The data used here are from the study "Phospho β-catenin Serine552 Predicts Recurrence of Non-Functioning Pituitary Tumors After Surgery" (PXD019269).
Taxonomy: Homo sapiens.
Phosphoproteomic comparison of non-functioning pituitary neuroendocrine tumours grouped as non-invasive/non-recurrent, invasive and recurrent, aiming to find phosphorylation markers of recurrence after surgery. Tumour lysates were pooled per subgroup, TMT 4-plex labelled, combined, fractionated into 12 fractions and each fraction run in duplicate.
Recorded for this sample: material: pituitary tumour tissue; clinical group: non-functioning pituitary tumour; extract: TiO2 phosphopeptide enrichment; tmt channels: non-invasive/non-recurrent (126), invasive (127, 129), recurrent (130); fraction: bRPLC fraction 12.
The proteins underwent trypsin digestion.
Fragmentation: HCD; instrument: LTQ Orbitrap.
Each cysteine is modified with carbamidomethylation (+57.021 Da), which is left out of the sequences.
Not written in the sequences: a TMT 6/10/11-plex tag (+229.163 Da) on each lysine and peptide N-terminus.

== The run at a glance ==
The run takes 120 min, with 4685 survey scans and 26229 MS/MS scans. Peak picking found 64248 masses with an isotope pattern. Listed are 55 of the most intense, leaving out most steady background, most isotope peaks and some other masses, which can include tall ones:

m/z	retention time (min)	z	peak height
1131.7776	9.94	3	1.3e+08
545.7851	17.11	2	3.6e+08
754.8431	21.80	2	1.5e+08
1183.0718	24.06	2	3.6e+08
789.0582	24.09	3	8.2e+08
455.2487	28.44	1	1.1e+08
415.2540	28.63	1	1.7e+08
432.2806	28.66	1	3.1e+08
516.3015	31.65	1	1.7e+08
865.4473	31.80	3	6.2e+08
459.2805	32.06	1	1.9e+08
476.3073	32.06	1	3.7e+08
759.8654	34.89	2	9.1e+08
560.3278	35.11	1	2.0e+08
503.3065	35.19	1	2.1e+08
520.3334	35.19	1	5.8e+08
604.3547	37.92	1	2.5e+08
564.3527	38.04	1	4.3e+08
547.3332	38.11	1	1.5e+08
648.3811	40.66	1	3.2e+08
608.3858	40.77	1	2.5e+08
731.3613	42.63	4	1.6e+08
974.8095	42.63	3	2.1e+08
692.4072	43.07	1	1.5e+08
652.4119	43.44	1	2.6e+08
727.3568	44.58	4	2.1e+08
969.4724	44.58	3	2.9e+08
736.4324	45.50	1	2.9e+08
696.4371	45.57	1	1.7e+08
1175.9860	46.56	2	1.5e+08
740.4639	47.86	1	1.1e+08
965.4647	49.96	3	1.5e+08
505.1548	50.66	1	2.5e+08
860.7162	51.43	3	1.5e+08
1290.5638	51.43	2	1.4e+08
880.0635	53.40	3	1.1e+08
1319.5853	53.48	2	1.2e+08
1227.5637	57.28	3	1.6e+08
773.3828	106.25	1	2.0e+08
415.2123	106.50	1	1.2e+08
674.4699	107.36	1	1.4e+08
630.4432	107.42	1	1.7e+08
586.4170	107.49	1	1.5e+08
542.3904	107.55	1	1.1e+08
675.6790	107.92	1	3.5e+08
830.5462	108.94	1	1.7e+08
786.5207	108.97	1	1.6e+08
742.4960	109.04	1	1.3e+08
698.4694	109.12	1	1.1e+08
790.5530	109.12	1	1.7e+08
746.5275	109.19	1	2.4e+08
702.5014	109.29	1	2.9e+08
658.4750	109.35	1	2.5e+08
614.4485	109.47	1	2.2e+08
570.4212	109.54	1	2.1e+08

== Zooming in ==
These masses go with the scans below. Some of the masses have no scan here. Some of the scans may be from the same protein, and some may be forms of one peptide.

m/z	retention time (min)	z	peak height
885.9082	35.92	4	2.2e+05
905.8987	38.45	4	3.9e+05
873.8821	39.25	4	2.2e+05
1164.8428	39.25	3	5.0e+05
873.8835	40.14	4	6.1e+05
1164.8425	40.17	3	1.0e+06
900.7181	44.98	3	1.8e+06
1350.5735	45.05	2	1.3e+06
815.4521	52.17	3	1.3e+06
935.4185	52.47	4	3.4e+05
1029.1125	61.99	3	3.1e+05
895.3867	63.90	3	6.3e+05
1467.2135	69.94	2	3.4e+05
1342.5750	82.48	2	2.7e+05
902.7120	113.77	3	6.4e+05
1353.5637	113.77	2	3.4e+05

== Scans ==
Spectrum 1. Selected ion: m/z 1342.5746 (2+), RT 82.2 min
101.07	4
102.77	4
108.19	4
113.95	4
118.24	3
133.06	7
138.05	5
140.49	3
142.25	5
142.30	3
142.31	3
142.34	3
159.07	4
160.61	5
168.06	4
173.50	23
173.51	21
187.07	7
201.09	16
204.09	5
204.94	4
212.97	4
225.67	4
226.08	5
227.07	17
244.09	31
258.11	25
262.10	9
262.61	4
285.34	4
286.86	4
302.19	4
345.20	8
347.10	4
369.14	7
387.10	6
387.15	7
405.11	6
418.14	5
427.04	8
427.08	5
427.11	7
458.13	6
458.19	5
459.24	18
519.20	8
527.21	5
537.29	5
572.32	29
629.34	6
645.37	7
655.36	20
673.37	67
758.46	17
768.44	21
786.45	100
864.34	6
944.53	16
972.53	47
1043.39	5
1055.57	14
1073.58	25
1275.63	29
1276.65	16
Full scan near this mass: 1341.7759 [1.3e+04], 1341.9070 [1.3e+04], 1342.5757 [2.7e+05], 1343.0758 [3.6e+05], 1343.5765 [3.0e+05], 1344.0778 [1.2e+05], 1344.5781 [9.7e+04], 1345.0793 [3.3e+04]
Labelled peaks:
133.06 y1 +N
262.10 y2 +E
519.20 y5 +EGA
345.20 b1 +D
459.24 b2 +N
572.32 b3 +L
673.37 b4 +T
786.45 b5 +L
972.53 b6 +W
1073.58 b7 +T
1275.63 b9 +SD
244.09 y2-H2O
655.36 b4-H2O
768.44 b5-H2O
1055.57 b7-H2O
645.37 a4
758.46 a5
944.53 a6
159.07 int(SA)
187.07 int(GE)
201.09 int(AE)
258.11 int(AGE)
347.10 int(CDA)
387.15 int(AGEE)
418.14 int(CDAA)
Possible identities:
* DNLTLWTSDSAGEECDAAEGAEN (0.99)

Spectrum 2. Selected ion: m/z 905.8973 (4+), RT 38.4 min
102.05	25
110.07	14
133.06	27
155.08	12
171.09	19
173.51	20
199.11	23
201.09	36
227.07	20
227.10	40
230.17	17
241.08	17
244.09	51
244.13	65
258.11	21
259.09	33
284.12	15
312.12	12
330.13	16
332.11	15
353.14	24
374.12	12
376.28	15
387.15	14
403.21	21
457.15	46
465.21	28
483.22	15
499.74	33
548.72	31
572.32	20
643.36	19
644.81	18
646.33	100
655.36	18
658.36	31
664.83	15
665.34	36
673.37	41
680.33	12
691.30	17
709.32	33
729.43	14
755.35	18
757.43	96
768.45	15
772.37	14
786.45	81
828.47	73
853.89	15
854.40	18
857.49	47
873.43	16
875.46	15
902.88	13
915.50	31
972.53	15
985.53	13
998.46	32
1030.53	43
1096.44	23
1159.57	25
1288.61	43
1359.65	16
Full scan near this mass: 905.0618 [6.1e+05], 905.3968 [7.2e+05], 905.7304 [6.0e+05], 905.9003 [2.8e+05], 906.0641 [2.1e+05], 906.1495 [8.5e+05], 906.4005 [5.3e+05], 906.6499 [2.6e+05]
Labelled peaks:
244.13 y2 +PQ
646.33 y6
1096.44 y10
548.72 y10++
902.88 y18++
658.36 b4
757.43 b5 +V
828.47 b6 +A
915.50 b7 +S
1030.53 b8 +D
1159.57 b9 +E
1288.61 b10 +E
1359.65 b11 +A
227.10 y2-NH3
772.37 y8-H3PO4
998.46 y10-H3PO4
499.74 y10-H3PO4++
853.89 y18-H3PO4++
729.43 a5
155.08 int(PG)
201.09 int(EA)
241.08 int(EE-H2O)
259.09 int(EE)
284.12 int(PEG)
312.12 int(EEA-H2O)
330.13 int(EEA)
332.11 int(SDE)
374.12 int(DEE)
403.21 int(PPAH)
483.22 int(PGSGPS)
102.05 immonium E
110.07 immonium H
230.17 tag ion
854.40 y18-H3PO4++ isotope
Possible identities:
* LEEGVASDEEAEEAQPGSGPSPEPEGS(+79.97)PPAHPQ (0.90)

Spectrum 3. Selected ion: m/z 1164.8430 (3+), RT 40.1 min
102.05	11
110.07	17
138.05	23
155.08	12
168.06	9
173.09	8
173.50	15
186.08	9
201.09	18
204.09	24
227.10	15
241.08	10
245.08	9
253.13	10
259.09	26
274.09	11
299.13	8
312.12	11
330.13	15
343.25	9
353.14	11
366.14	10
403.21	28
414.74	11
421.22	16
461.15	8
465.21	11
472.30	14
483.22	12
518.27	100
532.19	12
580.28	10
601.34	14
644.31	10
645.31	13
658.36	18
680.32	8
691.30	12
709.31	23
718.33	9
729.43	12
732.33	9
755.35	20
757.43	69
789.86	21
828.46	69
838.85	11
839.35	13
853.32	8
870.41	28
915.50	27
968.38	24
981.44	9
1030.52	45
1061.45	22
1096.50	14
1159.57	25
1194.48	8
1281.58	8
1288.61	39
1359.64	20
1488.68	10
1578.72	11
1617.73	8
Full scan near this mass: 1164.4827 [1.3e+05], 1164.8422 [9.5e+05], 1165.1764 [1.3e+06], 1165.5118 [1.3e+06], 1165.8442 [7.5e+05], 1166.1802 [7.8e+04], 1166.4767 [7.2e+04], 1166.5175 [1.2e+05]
Against scan 2, this peptide measures about 128.05 Da lighter. Recurring here: scan 2's b4, b5, b6, b7, b8, b9, b10 and b11. Shifted by that mass, divided by the ion's charge: scan 2's y6 to 518.27 (y5 here), y10 to 968.38 (y9 here), y18++ to 838.85 (y17++ here).
Labelled peaks:
253.13 y2 +HP
421.22 y4 +PA
518.27 y5 +P
968.38 y9
1194.48 y11 +PE
838.85 y17++
343.25 b1 +L
472.30 b2 +E
601.34 b3 +E
658.36 b4 +G
757.43 b5 +V
828.46 b6 +A
915.50 b7 +S
1030.52 b8 +D
1159.57 b9 +E
1288.61 b10 +E
1359.64 b11 +A
1488.68 b12 +E
1617.73 b13 +E
403.21 y4-H2O
644.31 y7-H3PO4
853.32 y8-H2O
870.41 y9-H3PO4
1096.50 y11-H3PO4
1578.72 y17-H3PO4
789.86 y17-H3PO4++
729.43 a5
155.08 int(PG)
173.09 int(EA-CO)
201.09 int(EA)
227.10 int(PE)
241.08 int(EE-H2O)
245.08 int(DE)
259.09 int(EE)
299.13 int(PGSG)
312.12 int(EEA-H2O)
330.13 int(EEA)
461.15 int(SDEE)
483.22 int(PGSGPS)
102.05 immonium E
110.07 immonium H
839.35 y17++ isotope
Possible identities:
* LEEGVASDEEAEEAQPGSGPSPEPEGS(+79.97)PPAHP (0.99)

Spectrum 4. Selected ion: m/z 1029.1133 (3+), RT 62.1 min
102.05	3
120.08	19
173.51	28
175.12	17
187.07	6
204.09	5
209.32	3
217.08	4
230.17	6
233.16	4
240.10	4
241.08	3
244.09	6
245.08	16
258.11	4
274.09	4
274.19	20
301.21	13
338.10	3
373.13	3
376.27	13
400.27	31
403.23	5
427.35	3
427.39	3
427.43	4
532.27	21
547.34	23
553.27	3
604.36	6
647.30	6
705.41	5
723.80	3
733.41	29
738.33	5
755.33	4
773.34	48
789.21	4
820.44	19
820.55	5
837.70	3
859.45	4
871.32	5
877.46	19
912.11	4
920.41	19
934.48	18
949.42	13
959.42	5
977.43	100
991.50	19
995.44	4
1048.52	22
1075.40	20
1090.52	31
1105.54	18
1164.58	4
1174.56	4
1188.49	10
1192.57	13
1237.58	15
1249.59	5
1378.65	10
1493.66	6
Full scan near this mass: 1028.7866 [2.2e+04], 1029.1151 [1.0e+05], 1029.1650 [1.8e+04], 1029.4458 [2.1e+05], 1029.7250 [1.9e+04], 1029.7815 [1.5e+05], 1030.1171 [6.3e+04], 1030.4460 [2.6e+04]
Labelled peaks:
175.12 y1 +R
274.19 y2 +V
403.23 y3 +E
532.27 y4 +E
647.30 y5 +D
871.32 y7 +GS(+79.97)
1075.40 y9 +GF
1188.49 y10 +L
301.21 b1 +A
400.27 b2 +V
547.34 b3 +F
604.36 b4 +G
733.41 b5 +E
820.44 b6 +S
877.46 b7 +G
934.48 b8 +G
991.50 b9 +G
1048.52 b10 +G
1105.54 b11 +G
1192.57 b12 +S
1249.59 b13 +G
1378.65 b14 +E
1493.66 b15 +D
773.34 y7-H3PO4
920.41 y8-H3PO4
977.43 y9-H3PO4
1090.52 y10-H3PO4
1237.58 y11-H3PO4
723.80 y12-NH3++
859.45 b7-H2O
1174.56 b12-H2O
705.41 a5
1164.58 a12
187.07 int(GE)
217.08 int(ES)
240.10 int(EQ-H2O)
245.08 int(ED)
258.11 int(EQ)
373.13 int(DEQ)
102.05 immonium E
120.08 immonium F
230.17 tag ion
Possible identities:
* AVFGESGGGGGSGEDEQFLGFGS(+79.97)DEEVR (0.99)

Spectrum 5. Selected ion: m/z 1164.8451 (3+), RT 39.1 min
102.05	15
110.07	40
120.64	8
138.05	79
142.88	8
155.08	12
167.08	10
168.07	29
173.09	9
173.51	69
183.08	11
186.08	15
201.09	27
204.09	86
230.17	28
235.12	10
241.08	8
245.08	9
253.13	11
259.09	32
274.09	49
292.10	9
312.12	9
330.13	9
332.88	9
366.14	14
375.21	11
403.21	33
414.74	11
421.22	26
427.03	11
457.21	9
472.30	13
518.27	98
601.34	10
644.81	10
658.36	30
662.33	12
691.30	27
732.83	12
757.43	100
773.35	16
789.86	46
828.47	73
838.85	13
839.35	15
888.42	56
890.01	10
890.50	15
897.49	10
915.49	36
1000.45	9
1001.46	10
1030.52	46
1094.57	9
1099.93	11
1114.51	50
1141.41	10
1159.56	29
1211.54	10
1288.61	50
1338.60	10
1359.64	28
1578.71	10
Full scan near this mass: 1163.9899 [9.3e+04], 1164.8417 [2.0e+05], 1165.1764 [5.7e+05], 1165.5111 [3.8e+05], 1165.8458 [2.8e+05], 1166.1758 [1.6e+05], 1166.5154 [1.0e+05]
The same precursor as scan 3. A modification may sit on another residue here, which would move the fragments between the two sites. Shared peaks include scan 3's b8, b9, b10, b11, y2, y4, y5 and y17++.
Labelled peaks:
253.13 y2 +HP
421.22 y4 +PA
518.27 y5 +P
662.33 y7 +GS
888.42 y9 +PE
1114.51 y11 +PE
838.85 y17++
472.30 b2 +LE
601.34 b3 +E
658.36 b4 +G
757.43 b5 +V
828.47 b6 +A
915.49 b7 +S
1030.52 b8 +D
1159.56 b9 +E
1288.61 b10 +E
1359.64 b11 +A
235.12 y2-H2O
403.21 y4-H2O
773.35 y8-H2O
1578.71 y17-H3PO4
789.86 y17-H3PO4++
897.49 b7-H2O
155.08 int(PG)
173.09 int(EA-CO)
183.08 int(EA-H2O)
201.09 int(EA)
241.08 int(EE-H2O)
245.08 int(DE)
259.09 int(EE)
312.12 int(EEA-H2O)
330.13 int(EEA)
102.05 immonium E
110.07 immonium H
230.17 tag ion
839.35 y17++ isotope
Possible identities:
* LEEGVASDEEAEEAQPGSGPS(+79.97)PEPEGSPPAHP (0.85)
* LEEGVASDEEAEEAQPGS(+79.97)GPSPEPEGSPPAHP (0.15)
Same sequence; the site is what is uncertain.

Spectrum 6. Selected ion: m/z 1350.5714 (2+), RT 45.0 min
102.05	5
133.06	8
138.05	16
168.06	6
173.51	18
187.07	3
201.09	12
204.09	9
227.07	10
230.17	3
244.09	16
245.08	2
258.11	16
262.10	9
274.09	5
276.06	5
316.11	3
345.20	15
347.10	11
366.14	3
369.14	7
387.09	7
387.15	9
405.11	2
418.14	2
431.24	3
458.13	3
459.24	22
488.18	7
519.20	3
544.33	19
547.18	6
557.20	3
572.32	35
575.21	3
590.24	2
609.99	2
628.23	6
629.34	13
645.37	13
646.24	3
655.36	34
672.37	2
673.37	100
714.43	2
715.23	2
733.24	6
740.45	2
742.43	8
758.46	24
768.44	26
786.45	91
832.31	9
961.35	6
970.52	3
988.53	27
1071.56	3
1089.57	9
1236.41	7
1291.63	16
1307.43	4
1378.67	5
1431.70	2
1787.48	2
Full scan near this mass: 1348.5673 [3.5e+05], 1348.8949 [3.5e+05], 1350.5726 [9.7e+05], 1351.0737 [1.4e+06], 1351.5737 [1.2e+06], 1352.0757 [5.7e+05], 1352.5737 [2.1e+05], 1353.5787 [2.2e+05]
Relative to scan 1, this peptide measures about 15.99 Da heavier. The peaks in common include that scan's b1, b2, b3, b4, b5, y1, y2 and y5. Moved by the same mass: scan 1's b6 to 988.53, b7 to 1089.57, b9 to 1291.63.
Labelled peaks:
133.06 y1 +N
262.10 y2 +E
519.20 y5 +EGA
590.24 y6 +A
345.20 b1 +D
459.24 b2 +N
572.32 b3 +L
673.37 b4 +T
786.45 b5 +L
988.53 b6 +W(+15.99)
1089.57 b7 +T
1291.63 b9 +SD
1378.67 b10 +S
244.09 y2-H2O
245.08 y2-NH3
316.11 y3-NH3
655.36 b4-H2O
768.44 b5-H2O
970.52 b6-H2O
1071.56 b7-H2O
1431.70 b11-H2O
431.24 a2
544.33 a3
645.37 a4
758.46 a5
187.07 int(GE)
201.09 int(AE)
258.11 int(AGE)
276.06 int(CD)
347.10 int(CDA)
387.09 int(ECD-H2O)
387.15 int(AGEE)
405.11 int(ECD)
418.14 int(CDAA)
102.05 immonium E
230.17 tag ion
Possible identities:
* DNLTLW(+15.99)TSDSAGEECDAAEGAEN (0.90)

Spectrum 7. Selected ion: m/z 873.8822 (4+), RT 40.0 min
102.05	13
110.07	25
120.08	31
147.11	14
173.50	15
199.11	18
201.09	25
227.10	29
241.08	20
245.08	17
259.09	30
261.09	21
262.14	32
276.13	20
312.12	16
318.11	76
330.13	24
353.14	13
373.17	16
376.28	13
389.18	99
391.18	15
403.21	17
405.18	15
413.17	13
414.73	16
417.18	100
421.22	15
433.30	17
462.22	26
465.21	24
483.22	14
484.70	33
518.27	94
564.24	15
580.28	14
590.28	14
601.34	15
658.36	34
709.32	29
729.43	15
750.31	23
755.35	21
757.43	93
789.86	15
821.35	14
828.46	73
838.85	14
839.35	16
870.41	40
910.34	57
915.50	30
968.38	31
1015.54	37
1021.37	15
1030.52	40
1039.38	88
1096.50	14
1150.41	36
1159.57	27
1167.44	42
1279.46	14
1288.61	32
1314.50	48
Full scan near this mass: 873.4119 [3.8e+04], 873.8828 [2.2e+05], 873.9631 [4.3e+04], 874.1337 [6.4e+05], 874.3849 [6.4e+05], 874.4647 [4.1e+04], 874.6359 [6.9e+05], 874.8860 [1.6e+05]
The same neutral mass as scan 3, in a different charge state and at about the same time. The peaks in common include that scan's b7, b8, b9, b10, y4, y5, y9 and y17++.
Labelled peaks:
421.22 y4
518.27 y5 +P
968.38 y9
484.70 y9++
838.85 y17++
601.34 b3 +LEE
658.36 b4 +G
757.43 b5 +V
828.46 b6 +A
915.50 b7 +S
1030.52 b8 +D
1159.57 b9 +E
1288.61 b10 +E
403.21 y4-H2O
870.41 y9-H3PO4
1096.50 y11-H3PO4
789.86 y17-H3PO4++
729.43 a5
312.12 int(EEA-H2O)
330.13 int(EEA)
373.17 int(VASD)
413.17 int(EPEG)
483.22 int(PGSGPS)
102.05 immonium E
110.07 immonium H
839.35 y17++ isotope
Possible identities:
* LEEGVASDEEAEEAQPGSGPSPEPEGS(+79.97)PPAHP (0.90)

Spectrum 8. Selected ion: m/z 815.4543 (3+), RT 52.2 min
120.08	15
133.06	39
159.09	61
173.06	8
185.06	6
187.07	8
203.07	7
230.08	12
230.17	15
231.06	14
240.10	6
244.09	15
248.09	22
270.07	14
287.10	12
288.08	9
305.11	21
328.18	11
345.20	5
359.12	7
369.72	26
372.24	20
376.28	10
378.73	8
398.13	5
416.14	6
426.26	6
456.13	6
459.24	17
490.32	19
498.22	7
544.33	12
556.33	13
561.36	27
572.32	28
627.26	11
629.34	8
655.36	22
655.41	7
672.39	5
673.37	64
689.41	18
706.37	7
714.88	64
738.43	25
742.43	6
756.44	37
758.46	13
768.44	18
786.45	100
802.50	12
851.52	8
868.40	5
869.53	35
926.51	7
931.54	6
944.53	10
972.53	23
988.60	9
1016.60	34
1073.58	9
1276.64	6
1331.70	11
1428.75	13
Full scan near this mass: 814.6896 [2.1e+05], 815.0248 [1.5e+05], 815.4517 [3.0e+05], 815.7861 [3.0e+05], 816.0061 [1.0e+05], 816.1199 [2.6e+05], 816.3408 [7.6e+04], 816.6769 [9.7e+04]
Labelled peaks:
376.28 y1 +K
490.32 y2 +N
561.36 y3 +A
689.41 y4 +Q
802.50 y5 +L
931.54 y6 +E
1331.70 y10
1428.75 y11 +P
714.88 y11++
372.24 b2 +AA
556.33 b4 +PS
756.44 b6 +VT
869.53 b7 +L
1016.60 b8 +F
544.33 y3-NH3
672.39 y4-NH3
706.37 y11-NH3++
738.43 b6-H2O
851.52 b7-H2O
988.60 a8
498.22 int(PPSSE)
627.26 int(PPSSEE)
120.08 immonium F
230.17 tag ion
Possible identities:
* AAPSVTLFPPSSEELQANK (0.99)

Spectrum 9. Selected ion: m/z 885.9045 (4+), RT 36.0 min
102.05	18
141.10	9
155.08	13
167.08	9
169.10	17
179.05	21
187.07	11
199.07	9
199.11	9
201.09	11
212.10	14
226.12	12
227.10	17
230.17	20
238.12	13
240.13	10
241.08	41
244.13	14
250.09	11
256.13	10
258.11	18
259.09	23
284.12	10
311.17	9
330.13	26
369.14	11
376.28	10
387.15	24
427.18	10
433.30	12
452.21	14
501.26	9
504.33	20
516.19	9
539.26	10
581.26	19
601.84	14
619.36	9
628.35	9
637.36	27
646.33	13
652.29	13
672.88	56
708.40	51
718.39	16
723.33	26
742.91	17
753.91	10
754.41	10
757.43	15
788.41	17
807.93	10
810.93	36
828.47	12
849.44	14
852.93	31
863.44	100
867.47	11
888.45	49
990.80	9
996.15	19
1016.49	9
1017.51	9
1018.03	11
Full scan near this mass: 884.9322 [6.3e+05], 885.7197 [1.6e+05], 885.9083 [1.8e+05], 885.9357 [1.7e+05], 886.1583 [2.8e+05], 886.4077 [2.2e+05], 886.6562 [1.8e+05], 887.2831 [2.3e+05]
Relative to scan 2, this peptide measures about 79.97 Da lighter. Recurring here: scan 2's b5, b6, y2 and y6. Shifted by that mass: scan 2's y10 to 1016.49.
Labelled peaks:
244.13 y2 +PQ
646.33 y6
1016.49 y10
757.43 b5
828.47 b6 +A
226.12 y2-H2O
227.10 y2-NH3
102.05 immonium E
230.17 tag ion
Possible identities:
* LEEGVASDEEAEEAQPGSGPSPEPEGSPPAHPQ (0.60)
* REYQSSSCVSSTSSSYSSSSESRFSESIGR (0.05)
* other (0.35)
Another sequence also explains some of the peaks.

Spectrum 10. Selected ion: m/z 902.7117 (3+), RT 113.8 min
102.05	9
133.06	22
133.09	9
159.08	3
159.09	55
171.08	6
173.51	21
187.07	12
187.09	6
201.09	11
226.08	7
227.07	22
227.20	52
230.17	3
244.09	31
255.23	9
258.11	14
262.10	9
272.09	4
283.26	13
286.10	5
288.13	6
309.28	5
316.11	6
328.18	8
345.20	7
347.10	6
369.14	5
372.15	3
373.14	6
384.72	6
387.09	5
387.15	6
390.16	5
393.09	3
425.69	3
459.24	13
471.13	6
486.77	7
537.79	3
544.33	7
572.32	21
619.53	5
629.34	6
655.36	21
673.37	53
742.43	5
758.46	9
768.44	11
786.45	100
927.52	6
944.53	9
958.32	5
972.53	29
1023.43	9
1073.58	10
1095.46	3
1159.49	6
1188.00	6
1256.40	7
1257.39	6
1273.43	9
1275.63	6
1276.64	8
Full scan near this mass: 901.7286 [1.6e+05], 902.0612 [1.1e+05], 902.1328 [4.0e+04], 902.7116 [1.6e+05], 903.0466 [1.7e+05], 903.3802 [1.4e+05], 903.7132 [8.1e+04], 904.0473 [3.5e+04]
Relative to scan 1, the neutral mass is about 21.98 Da heavier. Shared peaks include that scan's b3, b4, b5, b6, b7, b9, y1 and y2.
Labelled peaks:
133.06 y1 +N
262.10 y2 +E
390.16 y4 +GA
958.32 y9
1273.43 y12 +GEE
345.20 b1 +D
459.24 b2 +N
572.32 b3 +L
673.37 b4 +T
786.45 b5 +L
972.53 b6 +W
1073.58 b7 +T
1275.63 b9 +SD
244.09 y2-H2O
316.11 y3-NH3
372.15 y4-H2O
373.14 y4-NH3
1256.40 y12-NH3
655.36 b4-H2O
768.44 b5-H2O
544.33 a3
758.46 a5
944.53 a6
159.08 int(SA)
187.07 int(GE)
201.09 int(AE)
258.11 int(AGE)
288.13 int(WT)
387.15 int(AGEE)
102.05 immonium E
159.09 immonium W
230.17 tag ion
1276.64 b9 isotope
Possible identities:
* DNLTLWTSDSAGEECDAAEGAEN, carrying a sodium ion in place of a proton (+21.982 Da) at an undetermined site (0.90)

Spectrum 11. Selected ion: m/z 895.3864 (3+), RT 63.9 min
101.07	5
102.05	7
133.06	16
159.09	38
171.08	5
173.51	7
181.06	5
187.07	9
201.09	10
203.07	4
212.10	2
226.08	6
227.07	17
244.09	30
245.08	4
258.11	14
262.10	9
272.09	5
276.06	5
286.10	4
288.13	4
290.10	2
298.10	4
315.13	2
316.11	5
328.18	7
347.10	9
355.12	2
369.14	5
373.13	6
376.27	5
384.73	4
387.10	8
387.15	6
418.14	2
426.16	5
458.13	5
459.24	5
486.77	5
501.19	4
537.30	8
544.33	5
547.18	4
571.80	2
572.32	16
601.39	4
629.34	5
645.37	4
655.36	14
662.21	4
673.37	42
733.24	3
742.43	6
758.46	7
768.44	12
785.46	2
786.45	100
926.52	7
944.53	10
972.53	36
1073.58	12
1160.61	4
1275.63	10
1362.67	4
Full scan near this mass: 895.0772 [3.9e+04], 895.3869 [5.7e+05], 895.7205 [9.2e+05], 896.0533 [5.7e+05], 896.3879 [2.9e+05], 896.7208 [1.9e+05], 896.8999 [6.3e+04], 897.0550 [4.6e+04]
Same neutral mass as scan 1, in a different charge state, but 18 min earlier. Recurring here: scan 1's b3, b4, b5, b6, b7, b9, y1 and y2.
Labelled peaks:
133.06 y1 +N
262.10 y2 +E
459.24 b2 +DN
572.32 b3 +L
673.37 b4 +T
786.45 b5 +L
972.53 b6 +W
1073.58 b7 +T
1160.61 b8 +S
1275.63 b9 +D
1362.67 b10 +S
244.09 y2-H2O
245.08 y2-NH3
315.13 y3-H2O
316.11 y3-NH3
373.13 y4-NH3
501.19 y5-H2O
655.36 b4-H2O
768.44 b5-H2O
544.33 a3
645.37 a4
758.46 a5
187.07 int(GE)
201.09 int(AE)
203.07 int(SD)
258.11 int(AGE)
272.09 int(SDS-H2O)
276.06 int(CD)
288.13 int(WT)
290.10 int(SDS)
347.10 int(CDA)
387.15 int(AGEE)
418.14 int(CDAA)
102.05 immonium E
159.09 immonium W
Possible identities:
* DNLTLWTSDSAGEECDAAEGAEN (0.99)

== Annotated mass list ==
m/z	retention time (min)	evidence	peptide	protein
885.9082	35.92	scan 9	LEEGVASDEEAEEAQPGSGPSPEPEGSPPAHPQ (uncertain)	MYH14, if the peptide is right
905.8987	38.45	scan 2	LEEGVASDEEAEEAQPGSGPSPEPEGS(+79.97)PPAHPQ	MYH14
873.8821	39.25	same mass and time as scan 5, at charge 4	LEEGVASDEEAEEAQPGSGPS(+79.97)PEPEGSPPAHP (site uncertain)	MYH14
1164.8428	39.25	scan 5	LEEGVASDEEAEEAQPGSGPS(+79.97)PEPEGSPPAHP (site uncertain)	MYH14
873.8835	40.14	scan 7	LEEGVASDEEAEEAQPGSGPSPEPEGS(+79.97)PPAHP	MYH14
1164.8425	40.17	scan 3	LEEGVASDEEAEEAQPGSGPSPEPEGS(+79.97)PPAHP	MYH14
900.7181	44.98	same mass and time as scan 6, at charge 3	DNLTLW(+15.99)TSDSAGEECDAAEGAEN	YWHAQ
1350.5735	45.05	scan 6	DNLTLW(+15.99)TSDSAGEECDAAEGAEN	YWHAQ
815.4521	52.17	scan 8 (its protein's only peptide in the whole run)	AAPSVTLFPPSSEELQANK	IGLC2 (or a close relative) (rests on one peptide)
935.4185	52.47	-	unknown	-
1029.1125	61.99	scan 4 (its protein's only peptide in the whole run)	AVFGESGGGGGSGEDEQFLGFGS(+79.97)DEEVR	KMT2A (rests on one peptide)
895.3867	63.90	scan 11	DNLTLWTSDSAGEECDAAEGAEN	YWHAQ
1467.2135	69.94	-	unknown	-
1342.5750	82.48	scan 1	DNLTLWTSDSAGEECDAAEGAEN	YWHAQ
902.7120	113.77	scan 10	DNLTLWTSDSAGEECDAAEGAEN + a sodium ion in place of a proton (+21.982 Da) (site open)	YWHAQ
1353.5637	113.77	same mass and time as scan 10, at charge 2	DNLTLWTSDSAGEECDAAEGAEN plus a sodium ion in place of a proton (+21.982 Da), site not determined	YWHAQ

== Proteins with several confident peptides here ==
- Scans 2, 3, 5 and 7: 2 peptides of Myosin-14 (MYH14, Q7Z406). These scans cover residues 1963-1995 of its 1995 residues. Scan 9 may belong here too.